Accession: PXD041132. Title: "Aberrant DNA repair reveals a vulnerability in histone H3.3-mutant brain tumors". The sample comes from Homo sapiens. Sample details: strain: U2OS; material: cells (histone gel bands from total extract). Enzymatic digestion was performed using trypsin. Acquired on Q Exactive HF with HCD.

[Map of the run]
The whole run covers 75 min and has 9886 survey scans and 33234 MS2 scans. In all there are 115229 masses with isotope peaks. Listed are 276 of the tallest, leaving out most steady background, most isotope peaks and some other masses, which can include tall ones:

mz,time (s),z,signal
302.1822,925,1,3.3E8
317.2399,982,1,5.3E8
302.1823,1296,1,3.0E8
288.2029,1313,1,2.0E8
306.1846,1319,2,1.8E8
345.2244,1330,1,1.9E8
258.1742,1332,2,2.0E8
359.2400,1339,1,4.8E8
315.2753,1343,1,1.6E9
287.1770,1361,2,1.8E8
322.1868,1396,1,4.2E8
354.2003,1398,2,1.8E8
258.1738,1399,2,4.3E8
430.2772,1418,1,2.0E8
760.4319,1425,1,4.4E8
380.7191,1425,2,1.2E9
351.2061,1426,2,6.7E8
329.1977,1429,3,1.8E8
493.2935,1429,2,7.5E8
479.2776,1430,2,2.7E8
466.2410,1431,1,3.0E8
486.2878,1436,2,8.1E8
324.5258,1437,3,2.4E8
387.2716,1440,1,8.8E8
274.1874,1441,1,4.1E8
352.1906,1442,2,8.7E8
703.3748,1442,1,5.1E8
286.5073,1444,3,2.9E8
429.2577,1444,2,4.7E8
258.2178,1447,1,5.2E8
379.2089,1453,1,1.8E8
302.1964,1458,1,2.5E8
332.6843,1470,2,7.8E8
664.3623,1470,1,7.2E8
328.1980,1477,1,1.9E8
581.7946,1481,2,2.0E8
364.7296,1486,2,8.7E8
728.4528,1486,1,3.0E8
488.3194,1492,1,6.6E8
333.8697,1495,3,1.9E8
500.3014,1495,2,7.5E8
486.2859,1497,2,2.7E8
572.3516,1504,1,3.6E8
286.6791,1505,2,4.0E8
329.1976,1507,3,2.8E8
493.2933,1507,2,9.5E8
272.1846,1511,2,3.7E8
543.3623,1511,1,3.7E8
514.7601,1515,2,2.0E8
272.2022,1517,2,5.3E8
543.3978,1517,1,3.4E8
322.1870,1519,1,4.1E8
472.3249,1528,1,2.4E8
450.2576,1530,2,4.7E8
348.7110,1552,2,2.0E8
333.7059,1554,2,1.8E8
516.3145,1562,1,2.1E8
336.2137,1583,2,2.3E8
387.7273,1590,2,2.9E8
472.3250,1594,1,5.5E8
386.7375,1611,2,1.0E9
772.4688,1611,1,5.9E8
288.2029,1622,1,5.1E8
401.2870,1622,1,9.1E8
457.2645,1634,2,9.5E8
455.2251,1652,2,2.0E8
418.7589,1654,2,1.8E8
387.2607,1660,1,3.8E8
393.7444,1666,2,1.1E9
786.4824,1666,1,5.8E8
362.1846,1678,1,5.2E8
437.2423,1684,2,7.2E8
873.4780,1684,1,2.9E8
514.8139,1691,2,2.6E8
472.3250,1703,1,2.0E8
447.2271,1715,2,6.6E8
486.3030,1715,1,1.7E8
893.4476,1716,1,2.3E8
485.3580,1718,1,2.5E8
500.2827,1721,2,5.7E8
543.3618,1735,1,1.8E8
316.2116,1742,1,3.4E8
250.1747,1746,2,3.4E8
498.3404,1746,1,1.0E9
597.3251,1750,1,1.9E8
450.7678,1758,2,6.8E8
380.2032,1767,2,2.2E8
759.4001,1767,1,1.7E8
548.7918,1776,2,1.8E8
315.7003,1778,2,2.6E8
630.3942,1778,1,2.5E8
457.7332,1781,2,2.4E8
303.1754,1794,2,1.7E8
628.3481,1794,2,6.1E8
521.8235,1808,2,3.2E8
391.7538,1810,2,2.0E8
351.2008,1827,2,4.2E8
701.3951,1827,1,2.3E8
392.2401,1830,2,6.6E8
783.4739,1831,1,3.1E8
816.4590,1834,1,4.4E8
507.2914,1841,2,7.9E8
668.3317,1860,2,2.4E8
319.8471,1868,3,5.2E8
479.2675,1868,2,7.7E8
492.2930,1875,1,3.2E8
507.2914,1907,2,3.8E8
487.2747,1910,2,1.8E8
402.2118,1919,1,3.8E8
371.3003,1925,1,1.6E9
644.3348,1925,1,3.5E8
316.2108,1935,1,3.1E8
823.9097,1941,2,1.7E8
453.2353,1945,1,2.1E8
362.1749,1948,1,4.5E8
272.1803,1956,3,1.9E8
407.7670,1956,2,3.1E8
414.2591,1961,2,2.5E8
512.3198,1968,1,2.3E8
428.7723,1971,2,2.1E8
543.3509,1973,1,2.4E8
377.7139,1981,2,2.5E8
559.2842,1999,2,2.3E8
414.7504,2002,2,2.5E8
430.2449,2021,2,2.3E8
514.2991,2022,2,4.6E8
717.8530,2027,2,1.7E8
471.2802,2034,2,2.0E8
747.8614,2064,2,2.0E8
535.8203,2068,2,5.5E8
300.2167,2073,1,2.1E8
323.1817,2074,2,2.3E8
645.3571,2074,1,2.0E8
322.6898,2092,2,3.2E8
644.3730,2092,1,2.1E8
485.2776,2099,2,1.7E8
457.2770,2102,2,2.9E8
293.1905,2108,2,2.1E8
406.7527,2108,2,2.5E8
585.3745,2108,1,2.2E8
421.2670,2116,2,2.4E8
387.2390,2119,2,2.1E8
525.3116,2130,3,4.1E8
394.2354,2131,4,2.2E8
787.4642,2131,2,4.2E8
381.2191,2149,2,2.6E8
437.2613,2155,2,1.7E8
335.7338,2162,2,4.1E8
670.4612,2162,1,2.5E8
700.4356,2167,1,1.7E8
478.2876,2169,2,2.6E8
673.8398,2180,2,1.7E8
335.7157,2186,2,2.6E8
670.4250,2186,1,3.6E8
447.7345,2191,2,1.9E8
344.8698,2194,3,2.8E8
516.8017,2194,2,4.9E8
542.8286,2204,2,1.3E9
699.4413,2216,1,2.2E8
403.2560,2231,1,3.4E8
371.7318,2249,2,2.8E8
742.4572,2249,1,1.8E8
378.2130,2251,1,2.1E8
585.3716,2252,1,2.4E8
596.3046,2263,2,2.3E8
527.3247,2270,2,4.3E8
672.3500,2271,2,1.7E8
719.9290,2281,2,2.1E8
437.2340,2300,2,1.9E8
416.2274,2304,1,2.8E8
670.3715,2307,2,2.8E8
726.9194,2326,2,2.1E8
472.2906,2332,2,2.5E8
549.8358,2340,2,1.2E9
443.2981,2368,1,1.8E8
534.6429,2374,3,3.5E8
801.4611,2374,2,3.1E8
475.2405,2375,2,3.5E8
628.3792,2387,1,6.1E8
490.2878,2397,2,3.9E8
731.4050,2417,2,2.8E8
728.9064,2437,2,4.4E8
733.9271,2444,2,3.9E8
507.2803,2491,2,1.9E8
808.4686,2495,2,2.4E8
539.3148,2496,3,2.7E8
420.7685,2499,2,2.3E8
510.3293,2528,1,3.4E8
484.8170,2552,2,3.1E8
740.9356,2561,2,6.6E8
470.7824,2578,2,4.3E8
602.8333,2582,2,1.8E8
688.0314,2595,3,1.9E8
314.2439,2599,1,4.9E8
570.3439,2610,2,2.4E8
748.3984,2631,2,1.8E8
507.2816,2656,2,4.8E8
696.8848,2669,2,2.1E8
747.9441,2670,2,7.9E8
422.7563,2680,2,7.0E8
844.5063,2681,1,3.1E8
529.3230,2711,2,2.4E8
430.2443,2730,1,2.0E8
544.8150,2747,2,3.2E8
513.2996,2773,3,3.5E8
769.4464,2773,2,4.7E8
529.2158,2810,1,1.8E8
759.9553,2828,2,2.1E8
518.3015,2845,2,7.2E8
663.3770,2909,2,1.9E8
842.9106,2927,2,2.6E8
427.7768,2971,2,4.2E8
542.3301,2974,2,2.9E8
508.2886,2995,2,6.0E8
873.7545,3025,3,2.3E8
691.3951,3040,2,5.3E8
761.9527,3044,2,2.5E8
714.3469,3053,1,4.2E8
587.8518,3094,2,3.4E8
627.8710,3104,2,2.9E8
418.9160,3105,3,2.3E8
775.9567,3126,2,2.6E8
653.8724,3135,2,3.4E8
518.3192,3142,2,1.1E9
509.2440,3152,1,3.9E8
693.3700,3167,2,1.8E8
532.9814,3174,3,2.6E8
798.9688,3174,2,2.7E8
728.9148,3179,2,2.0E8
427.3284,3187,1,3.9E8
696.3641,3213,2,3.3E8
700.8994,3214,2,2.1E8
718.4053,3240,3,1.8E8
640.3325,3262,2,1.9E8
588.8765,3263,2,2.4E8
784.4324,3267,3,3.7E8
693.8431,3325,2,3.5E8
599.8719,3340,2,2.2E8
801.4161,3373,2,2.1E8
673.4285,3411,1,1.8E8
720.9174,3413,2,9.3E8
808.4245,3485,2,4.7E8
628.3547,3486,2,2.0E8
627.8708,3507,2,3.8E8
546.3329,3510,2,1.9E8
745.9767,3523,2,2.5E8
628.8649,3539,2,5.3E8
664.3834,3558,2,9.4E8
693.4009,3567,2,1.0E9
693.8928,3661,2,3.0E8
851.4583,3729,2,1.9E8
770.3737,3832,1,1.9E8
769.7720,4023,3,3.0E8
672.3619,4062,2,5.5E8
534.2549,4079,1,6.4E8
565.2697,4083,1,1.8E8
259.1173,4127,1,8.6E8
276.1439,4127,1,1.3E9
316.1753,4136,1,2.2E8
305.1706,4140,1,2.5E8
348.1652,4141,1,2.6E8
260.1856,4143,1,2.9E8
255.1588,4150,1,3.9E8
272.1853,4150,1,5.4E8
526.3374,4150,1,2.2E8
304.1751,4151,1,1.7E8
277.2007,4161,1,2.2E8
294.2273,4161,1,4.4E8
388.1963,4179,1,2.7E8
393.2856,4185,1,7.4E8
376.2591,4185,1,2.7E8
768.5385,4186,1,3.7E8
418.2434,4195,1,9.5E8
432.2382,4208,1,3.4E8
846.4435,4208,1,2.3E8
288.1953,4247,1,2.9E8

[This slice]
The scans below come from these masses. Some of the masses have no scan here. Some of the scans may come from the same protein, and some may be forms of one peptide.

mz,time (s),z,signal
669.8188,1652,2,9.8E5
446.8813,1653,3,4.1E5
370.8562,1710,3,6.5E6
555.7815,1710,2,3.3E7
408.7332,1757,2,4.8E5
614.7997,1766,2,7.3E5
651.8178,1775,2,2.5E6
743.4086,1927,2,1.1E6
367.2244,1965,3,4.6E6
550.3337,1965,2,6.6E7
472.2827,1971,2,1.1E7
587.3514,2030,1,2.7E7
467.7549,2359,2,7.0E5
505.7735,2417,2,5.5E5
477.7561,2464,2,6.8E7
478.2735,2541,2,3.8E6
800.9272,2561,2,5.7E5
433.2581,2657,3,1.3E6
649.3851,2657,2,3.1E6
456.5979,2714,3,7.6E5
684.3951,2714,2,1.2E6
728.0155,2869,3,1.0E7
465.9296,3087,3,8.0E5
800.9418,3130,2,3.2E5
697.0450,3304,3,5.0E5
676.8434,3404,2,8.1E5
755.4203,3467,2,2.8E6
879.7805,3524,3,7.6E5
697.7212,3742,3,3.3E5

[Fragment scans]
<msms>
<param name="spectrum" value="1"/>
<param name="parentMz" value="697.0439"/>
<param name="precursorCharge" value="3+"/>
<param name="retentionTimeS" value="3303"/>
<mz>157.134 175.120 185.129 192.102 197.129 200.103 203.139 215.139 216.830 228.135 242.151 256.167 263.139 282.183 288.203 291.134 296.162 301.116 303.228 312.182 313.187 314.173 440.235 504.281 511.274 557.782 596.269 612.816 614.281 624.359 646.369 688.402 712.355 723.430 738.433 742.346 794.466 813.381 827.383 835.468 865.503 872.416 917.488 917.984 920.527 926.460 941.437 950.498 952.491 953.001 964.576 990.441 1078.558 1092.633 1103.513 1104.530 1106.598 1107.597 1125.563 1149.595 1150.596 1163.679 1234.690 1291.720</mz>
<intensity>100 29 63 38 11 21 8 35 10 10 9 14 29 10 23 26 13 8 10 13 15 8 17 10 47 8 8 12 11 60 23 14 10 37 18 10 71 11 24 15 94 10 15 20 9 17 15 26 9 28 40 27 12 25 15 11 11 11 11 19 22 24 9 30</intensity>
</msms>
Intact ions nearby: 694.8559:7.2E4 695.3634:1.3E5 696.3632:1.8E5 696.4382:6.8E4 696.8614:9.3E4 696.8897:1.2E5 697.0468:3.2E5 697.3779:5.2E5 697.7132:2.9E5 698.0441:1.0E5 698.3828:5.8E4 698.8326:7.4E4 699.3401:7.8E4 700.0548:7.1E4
Shortlist: {"AIAGGDEK(prop)GAAQVAAVLAQHR": 0.90}
From: Sharpin (SHARPIN, Q9H0F6)
Explained peaks:
* 175.120 = y1
* 312.182 = y2
* 440.235 = y3
* 511.274 = y4
* 624.359 = y5
* 723.430 = y6
* 794.466 = y7
* 865.503 = y8
* 964.576 = y9
* 1092.633 = y10
* 1163.679 = y11
* 1234.690 = y12
* 1291.720 = y13
* 646.369 = y13(2+)
* 738.433 = y14(2+)
* 917.488 = y18(2+)
* 953.001 = y19(2+)
* 185.129 = b2
* 256.167 = b3
* 313.187 = b4
* 614.281 = b7
* 926.460 = b10
* 1125.563 = b12
* 612.816 = b13(2+)
* 596.269 = b7-H2O
* 157.134 = a2
* 200.103 = internal AQ
* 228.135 = internal QV
* 242.151 = internal K(prop)G
* 296.162 = internal EK(prop)-H2O
* 301.116 = internal AGGD
* 314.173 = internal EK(prop)
* 917.984 = y18(2+)+i

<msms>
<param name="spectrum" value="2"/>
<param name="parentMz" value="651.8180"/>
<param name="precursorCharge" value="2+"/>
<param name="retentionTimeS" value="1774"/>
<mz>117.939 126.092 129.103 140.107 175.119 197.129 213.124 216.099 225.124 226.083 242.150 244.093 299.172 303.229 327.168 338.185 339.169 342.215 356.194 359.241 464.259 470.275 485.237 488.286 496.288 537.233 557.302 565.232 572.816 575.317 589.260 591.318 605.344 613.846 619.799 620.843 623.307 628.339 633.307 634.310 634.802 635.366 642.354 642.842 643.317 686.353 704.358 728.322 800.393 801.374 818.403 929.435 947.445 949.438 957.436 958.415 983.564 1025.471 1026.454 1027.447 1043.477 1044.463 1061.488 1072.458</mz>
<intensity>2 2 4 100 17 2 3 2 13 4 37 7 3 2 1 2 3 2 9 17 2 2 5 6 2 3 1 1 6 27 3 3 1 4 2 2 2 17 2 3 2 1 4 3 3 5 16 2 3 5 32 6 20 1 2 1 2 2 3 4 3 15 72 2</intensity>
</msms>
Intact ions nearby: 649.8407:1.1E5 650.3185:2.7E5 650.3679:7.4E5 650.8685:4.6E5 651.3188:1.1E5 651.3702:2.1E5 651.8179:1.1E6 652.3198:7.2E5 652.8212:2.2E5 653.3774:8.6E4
Shortlist: {"GK(prop)NENESEK(prop)R": 0.90}
From: Eukaryotic translation initiation factor 1A, Y-chromosomal (EIF1AY, O14602) (or a close relative)
Explained peaks:
* 175.119 = y1
* 359.241 = y2
* 488.286 = y3
* 575.317 = y4
* 704.358 = y5
* 818.403 = y6
* 947.445 = y7
* 1061.488 = y8
* 623.307 = y9(2+)
* 242.150 = b2
* 356.194 = b3
* 485.237 = b4
* 728.322 = b6
* 342.215 = y2-NH3
* 470.275 = y3-H2O
* 557.302 = y4-H2O
* 686.353 = y5-H2O
* 800.393 = y6-H2O
* 801.374 = y6-NH3
* 929.435 = y7-H2O
* 1043.477 = y8-H2O
* 1044.463 = y8-NH3
* 225.124 = b2-NH3
* 338.185 = b3-H2O
* 339.169 = b3-NH3
* 216.099 = internal NE-CO
* 226.083 = internal NE-H2O
* 244.093 = internal NE
* 299.172 = internal K(prop)N

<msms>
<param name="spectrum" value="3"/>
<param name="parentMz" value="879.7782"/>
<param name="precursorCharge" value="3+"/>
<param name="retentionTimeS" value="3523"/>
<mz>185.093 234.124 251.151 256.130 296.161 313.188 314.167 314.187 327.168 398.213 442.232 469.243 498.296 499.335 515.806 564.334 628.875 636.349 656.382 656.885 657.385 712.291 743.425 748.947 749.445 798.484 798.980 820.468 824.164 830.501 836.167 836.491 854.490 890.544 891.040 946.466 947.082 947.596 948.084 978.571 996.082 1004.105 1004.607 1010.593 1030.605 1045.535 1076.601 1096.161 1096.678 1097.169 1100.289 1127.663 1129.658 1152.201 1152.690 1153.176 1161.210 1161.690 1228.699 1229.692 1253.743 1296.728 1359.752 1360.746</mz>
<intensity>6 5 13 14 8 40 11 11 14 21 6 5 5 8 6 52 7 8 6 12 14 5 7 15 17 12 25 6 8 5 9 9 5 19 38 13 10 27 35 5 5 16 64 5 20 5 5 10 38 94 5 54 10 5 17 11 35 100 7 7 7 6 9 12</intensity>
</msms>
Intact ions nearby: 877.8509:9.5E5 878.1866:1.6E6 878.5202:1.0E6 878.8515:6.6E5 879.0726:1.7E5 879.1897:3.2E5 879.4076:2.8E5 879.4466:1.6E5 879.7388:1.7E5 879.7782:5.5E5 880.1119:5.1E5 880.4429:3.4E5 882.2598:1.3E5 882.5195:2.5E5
Shortlist: {"GNIDNNTPYANSFTPPIK(prop)AQYVR selected as M+1": 0.35}
From: EGF-like repeat and discoidin I-like domain-containing protein 3 (EDIL3, O43854), if the peptide is right
Explained peaks:
* 636.349 = y5
* 820.468 = y6
* 1030.605 = y8
* 515.806 = y8(2+)
* 1127.663 = y9
* 564.334 = y9(2+)
* 1228.699 = y10
* 712.291 = b7-NH3
* 1229.692 = y10+i

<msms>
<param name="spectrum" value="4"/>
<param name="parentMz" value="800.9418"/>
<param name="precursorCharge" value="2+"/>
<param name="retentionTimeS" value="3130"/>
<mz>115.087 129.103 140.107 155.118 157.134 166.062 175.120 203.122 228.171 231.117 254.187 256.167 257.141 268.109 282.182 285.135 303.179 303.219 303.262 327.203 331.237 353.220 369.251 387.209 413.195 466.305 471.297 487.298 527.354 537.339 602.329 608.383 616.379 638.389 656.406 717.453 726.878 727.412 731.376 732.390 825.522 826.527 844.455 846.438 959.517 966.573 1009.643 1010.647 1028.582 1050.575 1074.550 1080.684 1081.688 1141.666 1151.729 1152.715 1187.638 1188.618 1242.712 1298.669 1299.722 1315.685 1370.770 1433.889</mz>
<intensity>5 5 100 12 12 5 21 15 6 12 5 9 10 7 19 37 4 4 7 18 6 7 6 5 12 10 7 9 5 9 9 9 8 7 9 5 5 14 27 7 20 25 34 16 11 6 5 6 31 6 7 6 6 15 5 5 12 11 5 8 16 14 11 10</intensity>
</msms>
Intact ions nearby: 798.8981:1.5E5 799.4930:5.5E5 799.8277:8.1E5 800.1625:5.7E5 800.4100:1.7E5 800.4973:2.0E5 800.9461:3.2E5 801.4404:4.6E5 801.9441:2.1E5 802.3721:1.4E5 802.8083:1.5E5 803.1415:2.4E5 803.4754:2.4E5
Shortlist: {"VMAGTLK(prop)LEDK(prop)QR": 0.90}
From: Pescadillo homolog (PES1, O00541)
Explained peaks:
* 175.120 = y1
* 303.179 = y2
* 487.298 = y3
* 602.329 = y4
* 731.376 = y5
* 844.455 = y6
* 1028.582 = y7
* 1141.666 = y8
* 1242.712 = y9
* 1299.722 = y10
* 1370.770 = y11
* 231.117 = b2
* 203.122 = a2

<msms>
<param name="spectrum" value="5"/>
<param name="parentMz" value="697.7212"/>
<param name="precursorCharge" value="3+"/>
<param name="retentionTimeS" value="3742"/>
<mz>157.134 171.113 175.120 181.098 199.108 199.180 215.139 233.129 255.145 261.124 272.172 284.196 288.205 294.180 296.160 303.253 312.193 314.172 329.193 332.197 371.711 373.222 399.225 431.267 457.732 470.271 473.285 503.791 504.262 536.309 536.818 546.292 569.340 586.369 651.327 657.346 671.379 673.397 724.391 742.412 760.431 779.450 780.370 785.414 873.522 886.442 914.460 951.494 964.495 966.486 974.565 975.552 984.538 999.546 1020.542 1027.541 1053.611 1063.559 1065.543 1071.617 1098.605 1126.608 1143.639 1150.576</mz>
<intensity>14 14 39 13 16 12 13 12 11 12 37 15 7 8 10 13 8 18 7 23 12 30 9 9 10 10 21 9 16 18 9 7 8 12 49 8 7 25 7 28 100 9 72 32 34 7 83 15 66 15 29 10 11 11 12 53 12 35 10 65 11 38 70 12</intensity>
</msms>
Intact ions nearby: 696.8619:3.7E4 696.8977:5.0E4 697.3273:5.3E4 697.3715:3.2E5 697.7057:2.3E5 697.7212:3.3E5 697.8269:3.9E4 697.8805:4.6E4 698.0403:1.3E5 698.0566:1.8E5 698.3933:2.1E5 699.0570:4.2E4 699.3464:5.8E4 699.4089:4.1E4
Shortlist: {"FK(prop)VDLTPYPTISSINK(prop)R": 0.90}
From: Maleylacetoacetate isomerase (GSTZ1, O43708)
Explained peaks:
* 175.120 = y1
* 473.285 = y3
* 586.369 = y4
* 673.397 = y5
* 873.522 = y7
* 974.565 = y8
* 1071.617 = y9
* 536.309 = y9(2+)
* 332.197 = b2
* 431.267 = b3
* 546.292 = b4
* 760.431 = b6
* 1020.542 = b8
* 569.340 = y4-NH3
* 1053.611 = y9-H2O
* 742.412 = b6-H2O
* 371.711 = b6-H2O(2+)
* 294.180 = internal LTP-H2O
* 312.193 = internal LTP
* 399.225 = internal K(prop)VD

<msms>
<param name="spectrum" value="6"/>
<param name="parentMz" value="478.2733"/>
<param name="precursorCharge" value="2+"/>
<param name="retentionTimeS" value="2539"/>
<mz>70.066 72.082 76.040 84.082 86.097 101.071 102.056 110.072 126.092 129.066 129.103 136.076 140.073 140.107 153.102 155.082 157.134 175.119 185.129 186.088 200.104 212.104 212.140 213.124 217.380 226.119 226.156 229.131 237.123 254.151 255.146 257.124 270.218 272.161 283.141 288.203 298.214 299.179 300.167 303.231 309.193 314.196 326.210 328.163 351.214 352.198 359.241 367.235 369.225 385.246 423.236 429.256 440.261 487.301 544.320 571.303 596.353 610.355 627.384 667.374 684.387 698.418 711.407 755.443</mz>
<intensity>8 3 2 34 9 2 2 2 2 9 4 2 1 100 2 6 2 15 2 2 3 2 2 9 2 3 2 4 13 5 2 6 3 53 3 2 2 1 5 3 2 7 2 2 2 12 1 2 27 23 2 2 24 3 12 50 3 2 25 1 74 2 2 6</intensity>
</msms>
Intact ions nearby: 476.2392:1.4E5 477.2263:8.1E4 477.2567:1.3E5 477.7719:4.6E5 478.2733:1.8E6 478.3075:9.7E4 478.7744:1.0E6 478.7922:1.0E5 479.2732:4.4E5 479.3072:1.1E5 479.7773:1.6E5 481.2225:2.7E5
Shortlist: {"SK(prop)LMAPPR": 0.90}
From: MYG1 exonuclease (MYG1, Q9HB07)
Explained peaks:
* 175.119 = y1
* 369.225 = y3
* 440.261 = y4
* 571.303 = y5
* 272.161 = b2
* 385.246 = b3
* 255.146 = y2-NH3
* 351.214 = y3-H2O
* 352.198 = y3-NH3
* 423.236 = y4-NH3
* 254.151 = b2-H2O
* 367.235 = b3-H2O
* 270.218 = internal K(prop)L-CO
* 298.214 = internal K(prop)L
* 429.256 = internal K(prop)LM
* 70.066 = imm. P
* 86.097 = imm. L/I

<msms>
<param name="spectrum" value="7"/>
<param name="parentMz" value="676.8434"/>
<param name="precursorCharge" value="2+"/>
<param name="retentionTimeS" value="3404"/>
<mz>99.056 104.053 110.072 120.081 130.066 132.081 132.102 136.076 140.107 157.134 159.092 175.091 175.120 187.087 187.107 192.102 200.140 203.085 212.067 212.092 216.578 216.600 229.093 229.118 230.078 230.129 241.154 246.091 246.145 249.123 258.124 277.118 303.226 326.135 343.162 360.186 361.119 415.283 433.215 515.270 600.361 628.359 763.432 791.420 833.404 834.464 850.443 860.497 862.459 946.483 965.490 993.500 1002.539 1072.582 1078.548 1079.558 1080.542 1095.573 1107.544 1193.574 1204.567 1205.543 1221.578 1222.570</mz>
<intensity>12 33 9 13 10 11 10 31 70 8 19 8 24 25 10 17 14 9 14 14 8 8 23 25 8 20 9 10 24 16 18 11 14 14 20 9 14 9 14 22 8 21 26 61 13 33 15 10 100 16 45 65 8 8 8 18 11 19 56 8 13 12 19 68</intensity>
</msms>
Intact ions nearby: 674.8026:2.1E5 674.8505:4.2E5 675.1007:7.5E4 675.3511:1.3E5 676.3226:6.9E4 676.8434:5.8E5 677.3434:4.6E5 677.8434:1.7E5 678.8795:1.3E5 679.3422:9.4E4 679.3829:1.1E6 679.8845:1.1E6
Shortlist: {"AWTRLYAMNNI": 0.99}
From: Ubiquitin-conjugating enzyme E2 N (UBE2N, P61088)
Explained peaks:
* 132.102 = y1
* 246.145 = y2
* 360.186 = y3
* 1095.573 = y9
* 258.124 = b2
* 515.270 = b4
* 628.359 = b5
* 791.420 = b6
* 862.459 = b7
* 993.500 = b8
* 1107.544 = b9
* 1221.578 = b10
* 229.118 = y2-NH3
* 343.162 = y3-NH3
* 1078.548 = y9-NH3
* 1204.567 = b10-NH3
* 230.129 = a2
* 600.361 = a5
* 834.464 = a7
* 175.091 = internal AM-CO
* 203.085 = internal AM
* 229.093 = internal NN
* 246.091 = internal MN
* 104.053 = imm. M
* 136.076 = imm. Y
* 159.092 = imm. W

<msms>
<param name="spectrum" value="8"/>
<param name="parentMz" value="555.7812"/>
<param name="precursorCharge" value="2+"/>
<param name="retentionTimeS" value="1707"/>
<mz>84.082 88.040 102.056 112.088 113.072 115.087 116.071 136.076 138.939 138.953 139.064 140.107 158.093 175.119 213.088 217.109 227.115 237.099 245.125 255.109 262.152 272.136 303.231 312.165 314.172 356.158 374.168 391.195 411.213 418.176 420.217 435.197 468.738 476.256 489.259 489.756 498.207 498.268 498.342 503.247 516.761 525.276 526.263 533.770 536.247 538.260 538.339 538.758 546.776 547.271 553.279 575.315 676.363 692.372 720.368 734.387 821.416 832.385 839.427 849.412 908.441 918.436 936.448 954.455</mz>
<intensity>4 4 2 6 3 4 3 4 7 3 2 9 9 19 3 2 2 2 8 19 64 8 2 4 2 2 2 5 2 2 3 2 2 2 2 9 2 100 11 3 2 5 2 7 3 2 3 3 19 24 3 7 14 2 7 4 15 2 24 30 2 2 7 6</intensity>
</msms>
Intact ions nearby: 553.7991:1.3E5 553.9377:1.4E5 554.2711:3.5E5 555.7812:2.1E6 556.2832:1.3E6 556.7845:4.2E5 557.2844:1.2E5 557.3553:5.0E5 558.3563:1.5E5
Shortlist: {"DRYTK(prop)ESR": 0.90}
From: Serine/arginine-rich splicing factor 2 (SRSF2, Q01130)
Explained peaks:
* 175.119 = y1
* 262.152 = y2
* 391.195 = y3
* 575.315 = y4
* 676.363 = y5
* 839.427 = y6
* 420.217 = y6(2+)
* 498.268 = y7(2+)
* 272.136 = b2
* 435.197 = b3
* 536.247 = b4
* 720.368 = b5
* 849.412 = b6
* 936.448 = b7
* 158.093 = y1-NH3
* 245.125 = y2-NH3
* 374.168 = y3-NH3
* 821.416 = y6-H2O
* 411.213 = y6-H2O(2+)
* 489.259 = y7-H2O(2+)
* 489.756 = y7-NH3(2+)
* 255.109 = b2-NH3
* 418.176 = b3-NH3
* 832.385 = b6-NH3
* 918.436 = b7-H2O
* 88.040 = a1
* 692.372 = a5
* 546.776 = precursor-H2O(2+)
* 547.271 = precursor-NH3(2+)
* 314.172 = internal K(prop)E
* 102.056 = imm. E
* 112.088 = imm. R-NH3
* 136.076 = imm. Y

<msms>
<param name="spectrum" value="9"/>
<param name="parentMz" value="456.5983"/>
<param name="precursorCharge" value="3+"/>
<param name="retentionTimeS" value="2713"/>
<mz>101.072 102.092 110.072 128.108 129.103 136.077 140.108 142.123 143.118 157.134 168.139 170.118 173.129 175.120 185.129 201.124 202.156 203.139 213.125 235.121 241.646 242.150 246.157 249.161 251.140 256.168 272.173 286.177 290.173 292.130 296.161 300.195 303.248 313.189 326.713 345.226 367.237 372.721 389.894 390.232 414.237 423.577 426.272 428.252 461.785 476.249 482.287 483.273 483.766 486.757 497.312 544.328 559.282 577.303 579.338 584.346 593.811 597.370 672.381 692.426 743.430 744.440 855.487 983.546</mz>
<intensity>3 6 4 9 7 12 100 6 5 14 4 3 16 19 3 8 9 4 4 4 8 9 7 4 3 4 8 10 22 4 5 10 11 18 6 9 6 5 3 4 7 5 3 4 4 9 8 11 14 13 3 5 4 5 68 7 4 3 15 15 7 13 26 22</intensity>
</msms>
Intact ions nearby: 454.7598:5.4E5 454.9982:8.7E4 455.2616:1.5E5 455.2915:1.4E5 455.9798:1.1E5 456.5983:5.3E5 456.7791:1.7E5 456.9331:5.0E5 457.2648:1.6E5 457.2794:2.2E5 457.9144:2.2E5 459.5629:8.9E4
Shortlist: {"VTK(prop)QYLPHVAR": 0.90}
From: Surfeit locus protein 4 (SURF4, O15260)
Explained peaks:
* 175.120 = y1
* 246.157 = y2
* 345.226 = y3
* 482.287 = y4
* 241.646 = y4(2+)
* 579.338 = y5
* 290.173 = y5(2+)
* 692.426 = y6
* 855.487 = y7
* 428.252 = y7(2+)
* 983.546 = y8
* 389.894 = y9(3+)
* 423.577 = y10(3+)
* 201.124 = b2
* 483.766 = y8-NH3(2+)
* 367.237 = b3-H2O
* 173.129 = a2
* 235.121 = internal PH
* 286.177 = internal TK(prop)
* 292.130 = internal QY
* 313.189 = internal K(prop)Q
* 414.237 = internal TK(prop)Q
* 476.249 = internal K(prop)QY
* 577.303 = internal TK(prop)QY
* 101.072 = imm. Q
* 110.072 = imm. H
* 136.077 = imm. Y
* 390.232 = y9(3+)+i

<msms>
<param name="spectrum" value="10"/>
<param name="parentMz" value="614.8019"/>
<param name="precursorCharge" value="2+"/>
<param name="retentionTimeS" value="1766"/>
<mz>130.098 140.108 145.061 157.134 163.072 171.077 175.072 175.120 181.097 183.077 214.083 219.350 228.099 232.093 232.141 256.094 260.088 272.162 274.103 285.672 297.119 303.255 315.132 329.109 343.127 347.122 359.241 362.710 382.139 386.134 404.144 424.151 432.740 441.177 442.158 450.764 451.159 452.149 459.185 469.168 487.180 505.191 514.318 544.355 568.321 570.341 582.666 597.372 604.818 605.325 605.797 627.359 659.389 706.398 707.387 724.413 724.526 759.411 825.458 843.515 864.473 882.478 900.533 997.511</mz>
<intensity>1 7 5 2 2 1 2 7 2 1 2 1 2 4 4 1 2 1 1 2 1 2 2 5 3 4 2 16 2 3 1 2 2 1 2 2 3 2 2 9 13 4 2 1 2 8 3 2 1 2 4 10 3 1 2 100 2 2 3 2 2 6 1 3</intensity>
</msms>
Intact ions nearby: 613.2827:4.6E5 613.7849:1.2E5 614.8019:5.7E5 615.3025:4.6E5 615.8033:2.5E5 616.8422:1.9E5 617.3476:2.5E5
Shortlist: {"SGSDGTPGPGK(prop)GR": 0.90}
From: LIM domain-containing protein ajuba (AJUBA, Q96IF1)
Explained peaks:
* 175.120 = y1
* 232.141 = y2
* 570.341 = y5
* 627.359 = y6
* 724.413 = y7
* 362.710 = y7(2+)
* 825.458 = y8
* 882.478 = y9
* 997.511 = y10
* 145.061 = b2
* 232.093 = b3
* 347.122 = b4
* 404.144 = b5
* 505.191 = b6
* 707.387 = y7-NH3
* 864.473 = y9-H2O
* 432.740 = y9-H2O(2+)
* 214.083 = b3-H2O
* 329.109 = b4-H2O
* 386.134 = b5-H2O
* 487.180 = b6-H2O
* 605.797 = precursor-H2O(2+)
* 256.094 = internal DGT-H2O
* 260.088 = internal GSD
* 274.103 = internal DGT

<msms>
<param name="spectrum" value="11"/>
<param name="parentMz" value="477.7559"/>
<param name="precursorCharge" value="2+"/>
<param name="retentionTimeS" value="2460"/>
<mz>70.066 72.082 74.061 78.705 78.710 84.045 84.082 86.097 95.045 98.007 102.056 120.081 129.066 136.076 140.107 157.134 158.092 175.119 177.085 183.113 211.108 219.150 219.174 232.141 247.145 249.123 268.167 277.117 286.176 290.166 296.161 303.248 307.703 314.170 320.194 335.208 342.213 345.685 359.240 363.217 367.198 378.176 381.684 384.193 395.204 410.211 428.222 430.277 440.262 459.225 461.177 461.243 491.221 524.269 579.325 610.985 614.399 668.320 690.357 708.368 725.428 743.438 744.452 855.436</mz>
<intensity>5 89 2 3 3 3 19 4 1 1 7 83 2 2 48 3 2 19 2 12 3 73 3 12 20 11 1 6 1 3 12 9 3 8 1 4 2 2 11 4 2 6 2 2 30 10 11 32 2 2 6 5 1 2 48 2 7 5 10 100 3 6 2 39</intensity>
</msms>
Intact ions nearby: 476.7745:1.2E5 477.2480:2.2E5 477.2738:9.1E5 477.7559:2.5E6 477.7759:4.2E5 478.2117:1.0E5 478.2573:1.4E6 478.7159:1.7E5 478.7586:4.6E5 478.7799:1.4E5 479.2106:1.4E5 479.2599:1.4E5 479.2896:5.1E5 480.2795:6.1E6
Shortlist: {"VFEK(prop)YGR": 0.90}
From: Serine/arginine-rich splicing factor 2 (SRSF2, Q01130) (or a close relative)
Explained peaks:
* 175.119 = y1
* 232.141 = y2
* 395.204 = y3
* 579.325 = y4
* 290.166 = y4(2+)
* 708.368 = y5
* 855.436 = y6
* 428.222 = y6(2+)
* 247.145 = b2
* 158.092 = y1-NH3
* 378.176 = y3-NH3
* 690.357 = y5-H2O
* 345.685 = y5-H2O(2+)
* 219.150 = a2
* 249.123 = internal FE-CO
* 277.117 = internal FE
* 286.176 = internal EK(prop)-CO
* 296.161 = internal EK(prop)-H2O
* 314.170 = internal EK(prop)
* 461.243 = internal FEK(prop)
* 72.082 = imm. V
* 84.045 = imm. E-H2O
* 102.056 = imm. E
* 120.081 = imm. F
* 136.076 = imm. Y

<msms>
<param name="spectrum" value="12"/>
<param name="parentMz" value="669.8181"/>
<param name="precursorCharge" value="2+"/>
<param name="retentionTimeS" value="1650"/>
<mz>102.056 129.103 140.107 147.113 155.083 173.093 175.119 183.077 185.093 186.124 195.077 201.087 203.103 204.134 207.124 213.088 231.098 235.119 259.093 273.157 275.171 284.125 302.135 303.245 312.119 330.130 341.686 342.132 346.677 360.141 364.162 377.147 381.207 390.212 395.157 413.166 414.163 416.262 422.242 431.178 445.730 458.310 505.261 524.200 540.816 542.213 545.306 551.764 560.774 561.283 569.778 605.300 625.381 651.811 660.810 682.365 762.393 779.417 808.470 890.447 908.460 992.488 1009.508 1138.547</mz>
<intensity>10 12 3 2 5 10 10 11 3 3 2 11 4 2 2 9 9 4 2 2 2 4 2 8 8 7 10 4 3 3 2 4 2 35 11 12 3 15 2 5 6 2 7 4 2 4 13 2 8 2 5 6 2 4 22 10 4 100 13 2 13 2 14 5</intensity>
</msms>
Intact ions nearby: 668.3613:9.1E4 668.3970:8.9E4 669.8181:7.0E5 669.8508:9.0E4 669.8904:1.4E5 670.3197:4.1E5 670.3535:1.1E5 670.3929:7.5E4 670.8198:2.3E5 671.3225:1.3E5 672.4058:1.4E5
Shortlist: {"EAETEPHEGK(prop)R": 0.90}
From: Protein BUD31 homolog (BUD31, P41223)
Explained peaks:
* 175.119 = y1
* 416.262 = y3
* 545.306 = y4
* 682.365 = y5
* 341.686 = y5(2+)
* 779.417 = y6
* 390.212 = y6(2+)
* 908.460 = y7
* 1009.508 = y8
* 505.261 = y8(2+)
* 1138.547 = y9
* 569.778 = y9(2+)
* 605.300 = y10(2+)
* 201.087 = b2
* 330.130 = b3
* 431.178 = b4
* 762.393 = y6-NH3
* 381.207 = y6-H2O(2+)
* 890.447 = y7-H2O
* 445.730 = y7-H2O(2+)
* 992.488 = y8-NH3
* 560.774 = y9-H2O(2+)
* 183.077 = b2-H2O
* 312.119 = b3-H2O
* 413.166 = b4-H2O
* 542.213 = b5-H2O
* 102.056 = a1
* 173.093 = a2
* 302.135 = a3
* 660.810 = precursor-H2O(2+)
* 203.103 = internal ET-CO
* 207.124 = internal PH-CO
* 213.088 = internal ET-H2O
* 231.098 = internal ET
* 235.119 = internal PH
* 342.132 = internal ETE-H2O
* 360.141 = internal ETE
* 364.162 = internal EPH

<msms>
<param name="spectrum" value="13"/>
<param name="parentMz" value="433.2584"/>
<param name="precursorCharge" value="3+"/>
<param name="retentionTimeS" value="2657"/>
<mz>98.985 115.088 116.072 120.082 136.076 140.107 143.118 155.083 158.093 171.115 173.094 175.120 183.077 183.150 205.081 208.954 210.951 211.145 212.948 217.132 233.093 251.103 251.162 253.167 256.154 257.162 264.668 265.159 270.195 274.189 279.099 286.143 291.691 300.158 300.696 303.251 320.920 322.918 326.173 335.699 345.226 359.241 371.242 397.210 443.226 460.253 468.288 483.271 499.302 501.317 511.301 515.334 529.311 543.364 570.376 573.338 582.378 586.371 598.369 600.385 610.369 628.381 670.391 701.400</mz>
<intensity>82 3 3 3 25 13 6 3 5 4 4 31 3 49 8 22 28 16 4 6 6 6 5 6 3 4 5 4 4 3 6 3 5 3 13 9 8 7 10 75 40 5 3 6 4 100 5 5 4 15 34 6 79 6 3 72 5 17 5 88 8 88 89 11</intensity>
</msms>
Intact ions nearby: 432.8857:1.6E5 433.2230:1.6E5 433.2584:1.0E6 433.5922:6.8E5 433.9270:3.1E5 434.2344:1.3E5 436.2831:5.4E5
Shortlist: {"LRTASVPLDAVR": 0.99}
From: Large ribosomal subunit protein mL38 (MRPL38, Q96DV4)
Explained peaks:
* 175.120 = y1
* 274.189 = y2
* 345.226 = y3
* 460.253 = y4
* 573.338 = y5
* 670.391 = y6
* 335.699 = y6(2+)
* 270.195 = b2
* 371.242 = b3
* 529.311 = b5
* 265.159 = b5(2+)
* 628.381 = b6
* 158.093 = y1-NH3
* 257.162 = y2-NH3
* 443.226 = y4-NH3
* 253.167 = b2-NH3
* 511.301 = b5-H2O
* 256.154 = b5-H2O(2+)
* 610.369 = b6-H2O
* 501.317 = a5
* 600.385 = a6
* 143.118 = internal AV-CO
* 155.083 = internal TA-H2O
* 171.115 = internal AV
* 173.094 = internal TA
* 183.150 = internal PL-CO
* 211.145 = internal PL
* 286.143 = internal DAV
* 300.158 = internal LDA
* 326.173 = internal PLD
* 397.210 = internal PLDA

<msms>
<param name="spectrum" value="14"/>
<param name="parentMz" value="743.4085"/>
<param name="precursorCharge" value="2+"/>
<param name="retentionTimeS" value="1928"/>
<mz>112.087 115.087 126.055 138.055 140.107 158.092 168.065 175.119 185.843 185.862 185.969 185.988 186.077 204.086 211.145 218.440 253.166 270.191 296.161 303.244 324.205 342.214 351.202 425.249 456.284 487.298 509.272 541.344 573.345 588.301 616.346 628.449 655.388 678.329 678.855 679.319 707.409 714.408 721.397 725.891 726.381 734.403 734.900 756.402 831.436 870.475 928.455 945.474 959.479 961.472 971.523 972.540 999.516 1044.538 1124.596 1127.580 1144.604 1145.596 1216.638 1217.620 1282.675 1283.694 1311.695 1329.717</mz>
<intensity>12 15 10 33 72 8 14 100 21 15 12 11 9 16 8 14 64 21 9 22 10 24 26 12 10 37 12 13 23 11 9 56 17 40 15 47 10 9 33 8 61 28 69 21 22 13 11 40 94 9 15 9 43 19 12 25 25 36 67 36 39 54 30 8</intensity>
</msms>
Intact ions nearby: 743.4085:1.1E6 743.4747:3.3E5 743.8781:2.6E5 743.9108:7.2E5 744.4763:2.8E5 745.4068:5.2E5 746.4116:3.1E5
Shortlist: {"IRATVNSQEQK(prop)R": 0.90}
From: Dual specificity mitogen-activated protein kinase kinase 6 (MAP2K6, P52564) (or a close relative)
Explained peaks:
* 175.119 = y1
* 487.298 = y3
* 616.346 = y4
* 831.436 = y6
* 945.474 = y7
* 1044.538 = y8
* 1145.596 = y9
* 1216.638 = y10
* 270.191 = b2
* 541.344 = b5
* 655.388 = b6
* 870.475 = b8
* 999.516 = b9
* 1127.580 = b10
* 1311.695 = b11
* 158.092 = y1-NH3
* 342.214 = y2-NH3
* 726.381 = y5-H2O
* 928.455 = y7-NH3
* 253.166 = b2-NH3
* 324.205 = b3-NH3
* 425.249 = b4-NH3
* 971.523 = a9
* 734.403 = precursor-H2O(2+)
* 734.900 = precursor-NH3(2+)
* 112.087 = imm. R-NH3

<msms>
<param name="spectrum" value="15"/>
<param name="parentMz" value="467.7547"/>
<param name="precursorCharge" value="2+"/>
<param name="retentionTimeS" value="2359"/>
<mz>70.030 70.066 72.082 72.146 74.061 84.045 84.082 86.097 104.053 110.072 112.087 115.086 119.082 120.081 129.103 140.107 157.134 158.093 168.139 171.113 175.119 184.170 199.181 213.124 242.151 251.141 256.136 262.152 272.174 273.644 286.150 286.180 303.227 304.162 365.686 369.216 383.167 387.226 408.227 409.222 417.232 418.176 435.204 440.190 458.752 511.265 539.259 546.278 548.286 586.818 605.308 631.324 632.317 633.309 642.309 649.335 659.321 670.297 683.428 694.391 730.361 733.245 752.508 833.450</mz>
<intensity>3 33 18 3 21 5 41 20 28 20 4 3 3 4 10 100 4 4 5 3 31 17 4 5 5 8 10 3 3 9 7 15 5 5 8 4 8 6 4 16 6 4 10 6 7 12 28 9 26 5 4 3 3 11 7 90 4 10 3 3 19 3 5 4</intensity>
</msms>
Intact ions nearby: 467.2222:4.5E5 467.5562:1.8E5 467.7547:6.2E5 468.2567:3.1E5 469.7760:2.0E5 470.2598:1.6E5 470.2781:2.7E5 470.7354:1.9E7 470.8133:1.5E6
Shortlist: {"TK(prop)TLMER": 0.90}
From: Protein NOXP20 (FAM114A1, Q8IWE2)
Explained peaks:
* 175.119 = y1
* 304.162 = y2
* 435.204 = y3
* 548.286 = y4
* 649.335 = y5
* 833.450 = y6
* 417.232 = y6(2+)
* 286.180 = b2
* 387.226 = b3
* 158.093 = y1-NH3
* 286.150 = y2-H2O
* 418.176 = y3-NH3
* 631.324 = y5-H2O
* 632.317 = y5-NH3
* 408.227 = y6-H2O(2+)
* 369.216 = b3-H2O
* 74.061 = a1
* 458.752 = precursor-H2O(2+)
* 84.045 = imm. E-H2O
* 86.097 = imm. L/I
* 104.053 = imm. M
* 112.087 = imm. R-NH3

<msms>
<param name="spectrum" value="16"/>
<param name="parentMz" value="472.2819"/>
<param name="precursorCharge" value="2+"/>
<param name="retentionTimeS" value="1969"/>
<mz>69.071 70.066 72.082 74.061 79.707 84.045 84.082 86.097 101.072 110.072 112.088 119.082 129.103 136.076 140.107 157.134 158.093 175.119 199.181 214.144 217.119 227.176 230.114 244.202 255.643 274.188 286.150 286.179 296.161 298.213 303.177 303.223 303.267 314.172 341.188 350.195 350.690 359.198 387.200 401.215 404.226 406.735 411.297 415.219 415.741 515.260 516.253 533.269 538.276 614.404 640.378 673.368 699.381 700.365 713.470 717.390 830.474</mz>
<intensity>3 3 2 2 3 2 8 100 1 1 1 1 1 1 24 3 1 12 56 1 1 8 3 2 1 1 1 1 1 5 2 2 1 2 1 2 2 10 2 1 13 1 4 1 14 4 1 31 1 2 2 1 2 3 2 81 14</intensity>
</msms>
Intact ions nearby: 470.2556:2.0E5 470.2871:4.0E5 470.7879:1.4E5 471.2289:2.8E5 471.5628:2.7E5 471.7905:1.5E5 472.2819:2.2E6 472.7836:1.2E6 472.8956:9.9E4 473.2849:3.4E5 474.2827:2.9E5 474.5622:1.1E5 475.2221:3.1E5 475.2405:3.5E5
Shortlist: {"IIK(prop)ETQR": 0.90}
From: Ubiquitin-conjugating enzyme E2 N (UBE2N, P61088) (or a close relative)
Explained peaks:
* 175.119 = y1
* 303.177 = y2
* 404.226 = y3
* 533.269 = y4
* 717.390 = y5
* 359.198 = y5(2+)
* 830.474 = y6
* 415.741 = y6(2+)
* 227.176 = b2
* 411.297 = b3
* 158.093 = y1-NH3
* 286.150 = y2-NH3
* 387.200 = y3-NH3
* 515.260 = y4-H2O
* 699.381 = y5-H2O
* 700.365 = y5-NH3
* 350.195 = y5-H2O(2+)
* 406.735 = y6-H2O(2+)
* 199.181 = a2
* 230.114 = internal TQ
* 286.179 = internal K(prop)E-CO
* 296.161 = internal K(prop)E-H2O
* 298.213 = internal IK(prop)
* 314.172 = internal K(prop)E
* 415.219 = internal K(prop)ET
* 74.061 = imm. T
* 84.045 = imm. E-H2O
* 86.097 = imm. L/I
* 101.072 = imm. Q
* 112.088 = imm. R-NH3

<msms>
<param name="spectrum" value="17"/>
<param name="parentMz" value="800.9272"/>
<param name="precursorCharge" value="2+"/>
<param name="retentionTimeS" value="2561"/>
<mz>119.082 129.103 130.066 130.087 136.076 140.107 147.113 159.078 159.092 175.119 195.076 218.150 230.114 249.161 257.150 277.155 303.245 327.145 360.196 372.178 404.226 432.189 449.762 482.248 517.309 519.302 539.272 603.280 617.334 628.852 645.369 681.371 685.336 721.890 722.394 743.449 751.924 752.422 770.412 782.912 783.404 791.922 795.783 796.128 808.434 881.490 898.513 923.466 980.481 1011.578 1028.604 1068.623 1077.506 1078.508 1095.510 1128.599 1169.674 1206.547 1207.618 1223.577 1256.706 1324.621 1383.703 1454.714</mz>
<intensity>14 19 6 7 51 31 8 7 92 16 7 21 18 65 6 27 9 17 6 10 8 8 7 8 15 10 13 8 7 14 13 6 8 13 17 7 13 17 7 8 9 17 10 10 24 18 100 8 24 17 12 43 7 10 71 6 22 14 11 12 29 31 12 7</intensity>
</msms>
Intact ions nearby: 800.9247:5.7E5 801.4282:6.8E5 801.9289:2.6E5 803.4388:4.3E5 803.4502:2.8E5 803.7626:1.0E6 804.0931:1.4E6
Shortlist: {"GTWSTGLPK(prop)RNEAK": 0.85}
From: Polyglutamine-binding protein 1 (PQBP1, O60828)
Explained peaks:
* 147.113 = y1
* 218.150 = y2
* 617.334 = y5
* 898.513 = y7
* 449.762 = y7(2+)
* 1011.578 = y8
* 1068.623 = y9
* 1169.674 = y10
* 1256.706 = y11
* 628.852 = y11(2+)
* 721.890 = y12(2+)
* 159.078 = b2
* 432.189 = b4
* 1383.703 = b12
* 1454.714 = b13
* 129.103 = y1-H2O
* 130.087 = y1-NH3
* 881.490 = y7-NH3
* 327.145 = b3-H2O
* 685.336 = b7-H2O
* 791.922 = precursor-H2O(2+)
* 681.371 = internal PK(prop)RNE
* 159.092 = imm. W
* 722.394 = y12(2+)+i

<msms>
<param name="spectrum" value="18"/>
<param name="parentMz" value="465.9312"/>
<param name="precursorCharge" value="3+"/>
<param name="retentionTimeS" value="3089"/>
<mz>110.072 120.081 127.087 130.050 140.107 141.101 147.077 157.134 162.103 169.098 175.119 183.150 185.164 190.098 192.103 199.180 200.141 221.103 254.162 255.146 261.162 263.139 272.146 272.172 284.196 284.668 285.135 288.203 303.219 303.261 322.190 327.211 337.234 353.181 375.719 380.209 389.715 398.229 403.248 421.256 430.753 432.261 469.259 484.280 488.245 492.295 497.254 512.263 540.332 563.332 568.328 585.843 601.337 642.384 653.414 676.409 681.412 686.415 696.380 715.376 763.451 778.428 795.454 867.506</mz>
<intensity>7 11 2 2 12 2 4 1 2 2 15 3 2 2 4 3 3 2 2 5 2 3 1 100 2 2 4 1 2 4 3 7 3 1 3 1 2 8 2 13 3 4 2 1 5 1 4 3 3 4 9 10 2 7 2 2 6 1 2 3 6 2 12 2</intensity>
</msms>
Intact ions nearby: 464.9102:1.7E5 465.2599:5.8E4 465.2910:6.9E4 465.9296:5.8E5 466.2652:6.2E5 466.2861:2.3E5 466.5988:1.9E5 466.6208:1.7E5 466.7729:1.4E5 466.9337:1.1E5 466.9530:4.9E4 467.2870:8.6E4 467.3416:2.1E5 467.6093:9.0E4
Shortlist: {"VK(prop)HFLNITDPR": 0.85}
From: Sideroflexin-2 (SFXN2, Q96NB2)
Explained peaks:
* 175.119 = y1
* 272.172 = y2
* 488.245 = y4
* 601.337 = y5
* 715.376 = y6
* 284.196 = b2
* 421.256 = b3
* 568.328 = b4
* 284.668 = b4(2+)
* 681.412 = b5
* 795.454 = b6
* 398.229 = b6(2+)
* 254.162 = y2-H2O
* 255.146 = y2-NH3
* 403.248 = b3-H2O
* 778.428 = b6-NH3
* 389.715 = b6-NH3(2+)
* 540.332 = a4
* 653.414 = a5
* 261.162 = internal FL
* 285.135 = internal HF
* 322.190 = internal K(prop)H
* 469.259 = internal K(prop)HF
* 512.263 = internal HFLN
* 110.072 = imm. H
* 120.081 = imm. F

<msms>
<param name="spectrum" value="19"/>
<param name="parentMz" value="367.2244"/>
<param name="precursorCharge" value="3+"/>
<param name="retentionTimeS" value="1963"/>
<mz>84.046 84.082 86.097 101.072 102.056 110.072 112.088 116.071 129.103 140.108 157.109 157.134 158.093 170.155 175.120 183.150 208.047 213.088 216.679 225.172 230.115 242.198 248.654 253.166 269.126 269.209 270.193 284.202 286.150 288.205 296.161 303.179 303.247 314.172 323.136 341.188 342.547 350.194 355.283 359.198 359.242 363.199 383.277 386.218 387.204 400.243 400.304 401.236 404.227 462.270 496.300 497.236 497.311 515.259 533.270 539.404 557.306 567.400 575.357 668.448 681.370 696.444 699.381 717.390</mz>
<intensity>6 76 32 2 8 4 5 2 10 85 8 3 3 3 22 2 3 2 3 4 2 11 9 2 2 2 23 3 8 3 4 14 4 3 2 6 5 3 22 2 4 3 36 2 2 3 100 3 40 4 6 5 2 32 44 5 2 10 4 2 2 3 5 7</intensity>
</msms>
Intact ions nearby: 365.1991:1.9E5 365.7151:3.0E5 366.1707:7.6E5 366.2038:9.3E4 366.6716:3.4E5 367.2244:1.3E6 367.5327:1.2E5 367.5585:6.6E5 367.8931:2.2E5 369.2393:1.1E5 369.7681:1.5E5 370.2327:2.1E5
Relative to scan 16, this peptide measures about 156.10 Da heavier. The peaks in common include that scan's y1, y2, y3, y4, y5 and y5(2+). Moved by the same mass: that scan's b2 to 383.277 (b3 here), b3 to 567.400 (b4 here).
Shortlist: {"RIIK(prop)ETQR": 0.90}
From: Ubiquitin-conjugating enzyme E2 N (UBE2N, P61088) (or a close relative)
Explained peaks:
* 175.120 = y1
* 303.179 = y2
* 404.227 = y3
* 533.270 = y4
* 717.390 = y5
* 359.198 = y5(2+)
* 270.193 = b2
* 383.277 = b3
* 567.400 = b4
* 284.202 = b4(2+)
* 696.444 = b5
* 157.109 = y1-H2O
* 158.093 = y1-NH3
* 286.150 = y2-NH3
* 386.218 = y3-H2O
* 387.204 = y3-NH3
* 515.259 = y4-H2O
* 699.381 = y5-H2O
* 350.194 = y5-H2O(2+)
* 253.166 = b2-NH3
* 242.198 = a2
* 355.283 = a3
* 539.404 = a4
* 668.448 = a5
* 230.115 = internal TQ
* 296.161 = internal K(prop)E-H2O
* 314.172 = internal K(prop)E
* 84.046 = imm. E-H2O
* 86.097 = imm. L/I
* 101.072 = imm. Q
* 102.056 = imm. E
* 112.088 = imm. R-NH3

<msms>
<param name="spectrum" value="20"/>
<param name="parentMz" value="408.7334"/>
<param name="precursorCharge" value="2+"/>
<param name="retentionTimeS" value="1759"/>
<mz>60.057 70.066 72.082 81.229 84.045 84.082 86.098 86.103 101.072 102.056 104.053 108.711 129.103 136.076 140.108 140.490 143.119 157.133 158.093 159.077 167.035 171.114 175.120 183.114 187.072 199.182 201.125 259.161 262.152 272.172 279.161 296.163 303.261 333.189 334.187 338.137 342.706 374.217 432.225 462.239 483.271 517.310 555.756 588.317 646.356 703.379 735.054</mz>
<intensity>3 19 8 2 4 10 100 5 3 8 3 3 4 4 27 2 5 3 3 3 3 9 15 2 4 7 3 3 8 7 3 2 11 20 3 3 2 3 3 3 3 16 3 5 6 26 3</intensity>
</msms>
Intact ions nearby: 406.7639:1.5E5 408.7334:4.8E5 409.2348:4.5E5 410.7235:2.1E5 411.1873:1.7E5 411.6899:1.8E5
Shortlist: {"LGEK(prop)ASR": 0.90}
From: LIM domain-containing protein ajuba (AJUBA, Q96IF1)
Explained peaks:
* 175.120 = y1
* 262.152 = y2
* 333.189 = y3
* 517.310 = y4
* 259.161 = y4(2+)
* 646.356 = y5
* 703.379 = y6
* 171.114 = b2
* 158.093 = y1-NH3
* 143.119 = a2
* 159.077 = internal AS
* 187.072 = internal GE
* 84.045 = imm. E-H2O
* 86.098 = imm. L/I
* 102.056 = imm. E

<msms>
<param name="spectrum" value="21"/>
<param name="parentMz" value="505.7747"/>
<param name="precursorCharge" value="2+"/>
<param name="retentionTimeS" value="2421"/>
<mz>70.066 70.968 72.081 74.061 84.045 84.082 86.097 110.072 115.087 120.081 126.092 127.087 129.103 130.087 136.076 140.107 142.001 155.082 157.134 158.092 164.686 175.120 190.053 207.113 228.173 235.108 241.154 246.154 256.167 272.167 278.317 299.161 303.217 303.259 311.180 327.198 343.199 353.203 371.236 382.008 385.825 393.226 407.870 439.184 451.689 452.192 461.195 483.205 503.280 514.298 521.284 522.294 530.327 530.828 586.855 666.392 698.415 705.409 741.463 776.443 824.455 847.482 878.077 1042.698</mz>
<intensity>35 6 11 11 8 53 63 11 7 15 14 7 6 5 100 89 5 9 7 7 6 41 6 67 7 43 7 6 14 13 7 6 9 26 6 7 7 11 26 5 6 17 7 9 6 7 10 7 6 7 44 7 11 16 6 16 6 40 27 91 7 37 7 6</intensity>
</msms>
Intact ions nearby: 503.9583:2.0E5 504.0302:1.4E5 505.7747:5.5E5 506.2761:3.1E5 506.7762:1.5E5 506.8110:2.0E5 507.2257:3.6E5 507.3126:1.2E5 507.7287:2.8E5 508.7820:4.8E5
Shortlist: {"YAAK(prop)QFAR": 0.90}
From: Large ribosomal subunit protein mL64 (GADD45GIP1, Q8TAE8)
Explained peaks:
* 175.120 = y1
* 246.154 = y2
* 393.226 = y3
* 521.284 = y4
* 705.409 = y5
* 353.203 = y5(2+)
* 776.443 = y6
* 847.482 = y7
* 235.108 = b2
* 158.092 = y1-NH3
* 207.113 = a2
* 228.173 = internal AK(prop)-CO
* 256.167 = internal AK(prop)
* 84.045 = imm. Q-NH3
* 120.081 = imm. F
* 136.076 = imm. Y

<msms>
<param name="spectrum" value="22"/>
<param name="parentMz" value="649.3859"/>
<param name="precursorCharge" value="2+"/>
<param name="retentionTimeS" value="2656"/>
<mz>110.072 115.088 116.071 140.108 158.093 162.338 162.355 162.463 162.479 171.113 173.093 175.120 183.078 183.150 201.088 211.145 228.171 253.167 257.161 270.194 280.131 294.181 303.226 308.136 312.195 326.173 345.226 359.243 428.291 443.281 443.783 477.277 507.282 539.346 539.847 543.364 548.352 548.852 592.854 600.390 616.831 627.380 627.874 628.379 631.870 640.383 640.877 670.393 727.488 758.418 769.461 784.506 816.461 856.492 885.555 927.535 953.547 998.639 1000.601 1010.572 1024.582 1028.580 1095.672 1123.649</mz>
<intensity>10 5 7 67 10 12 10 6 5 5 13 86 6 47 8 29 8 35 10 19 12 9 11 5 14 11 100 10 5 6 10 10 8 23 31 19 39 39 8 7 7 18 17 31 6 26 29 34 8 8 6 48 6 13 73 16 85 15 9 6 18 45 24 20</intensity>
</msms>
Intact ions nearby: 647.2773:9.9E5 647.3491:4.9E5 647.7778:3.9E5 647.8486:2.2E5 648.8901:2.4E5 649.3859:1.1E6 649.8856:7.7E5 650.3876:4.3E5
The same neutral mass as scan 13, in a different charge state and at about the same time. Shared peaks include that scan's b2, b6, y1, y3 and y6.
Shortlist: {"LRTASVPLDAVR": 0.99}
From: Large ribosomal subunit protein mL38 (MRPL38, Q96DV4)
Explained peaks:
* 175.120 = y1
* 345.226 = y3
* 670.393 = y6
* 769.461 = y7
* 856.492 = y8
* 927.535 = y9
* 1028.580 = y10
* 270.194 = b2
* 628.379 = b6
* 953.547 = b9
* 477.277 = b9(2+)
* 1024.582 = b10
* 1123.649 = b11
* 158.093 = y1-NH3
* 257.161 = y2-NH3
* 1010.572 = y10-H2O
* 253.167 = b2-NH3
* 600.390 = a6
* 640.383 = precursor-H2O(2+)
* 640.877 = precursor-NH3(2+)
* 171.113 = internal AV
* 173.093 = internal TA
* 183.150 = internal PL-CO
* 211.145 = internal PL
* 326.173 = internal PLD

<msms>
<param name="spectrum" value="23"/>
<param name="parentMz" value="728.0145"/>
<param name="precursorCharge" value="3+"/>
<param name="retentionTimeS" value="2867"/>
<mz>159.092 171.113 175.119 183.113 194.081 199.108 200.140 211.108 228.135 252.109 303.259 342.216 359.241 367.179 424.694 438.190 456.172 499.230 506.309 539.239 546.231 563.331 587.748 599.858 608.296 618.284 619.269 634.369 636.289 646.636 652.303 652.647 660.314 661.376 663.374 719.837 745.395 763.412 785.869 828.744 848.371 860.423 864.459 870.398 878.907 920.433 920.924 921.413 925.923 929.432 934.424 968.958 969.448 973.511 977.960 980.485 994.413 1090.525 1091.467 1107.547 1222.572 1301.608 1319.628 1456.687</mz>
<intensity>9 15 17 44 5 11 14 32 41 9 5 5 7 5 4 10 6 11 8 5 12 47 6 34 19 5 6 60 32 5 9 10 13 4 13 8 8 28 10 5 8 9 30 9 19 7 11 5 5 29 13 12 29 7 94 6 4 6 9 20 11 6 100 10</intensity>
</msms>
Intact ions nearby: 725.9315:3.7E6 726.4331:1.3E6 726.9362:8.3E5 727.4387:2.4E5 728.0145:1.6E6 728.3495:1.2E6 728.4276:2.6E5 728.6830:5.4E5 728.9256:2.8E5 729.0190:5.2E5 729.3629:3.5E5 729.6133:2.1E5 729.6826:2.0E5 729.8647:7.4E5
Shortlist: {"LNPTWNHPDQDTEAGFK(prop)R": 0.90}
From: MYG1 exonuclease (MYG1, Q9HB07)
Explained peaks:
* 175.119 = y1
* 359.241 = y2
* 506.309 = y3
* 563.331 = y4
* 634.369 = y5
* 763.412 = y6
* 864.459 = y7
* 1107.547 = y9
* 1222.572 = y10
* 1319.628 = y11
* 660.314 = y11(2+)
* 1456.687 = y12
* 785.869 = y13(2+)
* 878.907 = y14(2+)
* 929.432 = y15(2+)
* 977.960 = y16(2+)
* 228.135 = b2
* 342.216 = y2-NH3
* 745.395 = y6-H2O
* 1090.525 = y9-NH3
* 1301.608 = y11-H2O
* 719.837 = y12-H2O(2+)
* 870.398 = y14-NH3(2+)
* 920.433 = y15-H2O(2+)
* 920.924 = y15-NH3(2+)
* 968.958 = y16-H2O(2+)
* 969.448 = y16-NH3(2+)
* 211.108 = b2-NH3
* 200.140 = a2
* 171.113 = internal PT-CO
* 199.108 = internal PT
* 252.109 = internal NH
* 438.190 = internal WNH
* 456.172 = internal PDQD
* 499.230 = internal NPTW
* 539.239 = internal TWNH
* 636.289 = internal PTWNH
* 159.092 = imm. W

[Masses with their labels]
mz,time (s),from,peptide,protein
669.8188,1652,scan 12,EAETEPHEGK(prop)R,BUD31
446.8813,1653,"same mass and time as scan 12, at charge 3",EAETEPHEGK(prop)R,BUD31
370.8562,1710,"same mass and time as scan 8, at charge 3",DRYTK(prop)ESR,SRSF2
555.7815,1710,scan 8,DRYTK(prop)ESR,SRSF2
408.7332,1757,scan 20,LGEK(prop)ASR,AJUBA
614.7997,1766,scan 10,SGSDGTPGPGK(prop)GR,AJUBA
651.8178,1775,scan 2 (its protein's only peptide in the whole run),GK(prop)NENESEK(prop)R,EIF1AY (or a close relative) (rests on one peptide)
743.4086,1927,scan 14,IRATVNSQEQK(prop)R,MAP2K6 (or a close relative)
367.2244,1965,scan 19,RIIK(prop)ETQR,UBE2N (or a close relative)
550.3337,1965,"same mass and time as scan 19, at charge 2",RIIK(prop)ETQR,UBE2N (or a close relative)
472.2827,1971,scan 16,IIK(prop)ETQR,UBE2N (or a close relative)
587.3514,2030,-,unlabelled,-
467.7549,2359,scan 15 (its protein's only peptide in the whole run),TK(prop)TLMER,FAM114A1 (rests on one peptide)
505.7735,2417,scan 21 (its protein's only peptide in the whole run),YAAK(prop)QFAR,GADD45GIP1 (rests on one peptide)
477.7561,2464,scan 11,VFEK(prop)YGR,SRSF2 (or a close relative)
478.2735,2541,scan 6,SK(prop)LMAPPR,MYG1
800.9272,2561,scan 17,GTWSTGLPK(prop)RNEAK,PQBP1
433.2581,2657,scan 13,LRTASVPLDAVR,MRPL38
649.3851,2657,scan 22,LRTASVPLDAVR,MRPL38
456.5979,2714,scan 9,VTK(prop)QYLPHVAR,SURF4
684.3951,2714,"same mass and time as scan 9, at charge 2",VTK(prop)QYLPHVAR,SURF4
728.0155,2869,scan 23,LNPTWNHPDQDTEAGFK(prop)R,MYG1
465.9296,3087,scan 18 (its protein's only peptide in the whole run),VK(prop)HFLNITDPR,SFXN2 (rests on one peptide)
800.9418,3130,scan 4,VMAGTLK(prop)LEDK(prop)QR,PES1
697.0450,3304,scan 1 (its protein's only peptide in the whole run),AIAGGDEK(prop)GAAQVAAVLAQHR,SHARPIN (rests on one peptide)
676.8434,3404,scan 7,AWTRLYAMNNI,UBE2N
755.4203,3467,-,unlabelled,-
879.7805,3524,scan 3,GNIDNNTPYANSFTPPIK(prop)AQYVR selected as M+1 (only a guess),"EDIL3, if the peptide is right"
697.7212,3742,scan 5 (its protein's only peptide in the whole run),FK(prop)VDLTPYPTISSINK(prop)R,GSTZ1 (rests on one peptide)

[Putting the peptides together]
- Scans 6 and 23: 2 peptides of MYG1 exonuclease (MYG1, Q9HB07). These scans cover residues 39-46 and 202-219 of its 376 residues.
- Scans 7, 16 and 19: 3 peptides of Ubiquitin-conjugating enzyme E2 N (UBE2N, P61088). These scans cover residues 7-14 and 142-152 of its 152 residues. 2 of the peptides could also come from a close relative.
- Scans 8 and 11: 2 peptides of Serine/arginine-rich splicing factor 2 (SRSF2, Q01130). These scans cover residues 33-39 and 48-55 of its 221 residues. 1 of the peptides could also come from a close relative.
- Scans 10 and 20: 2 peptides of LIM domain-containing protein ajuba (AJUBA, Q96IF1). These scans cover residues 4-10 and 25-37 of its 538 residues.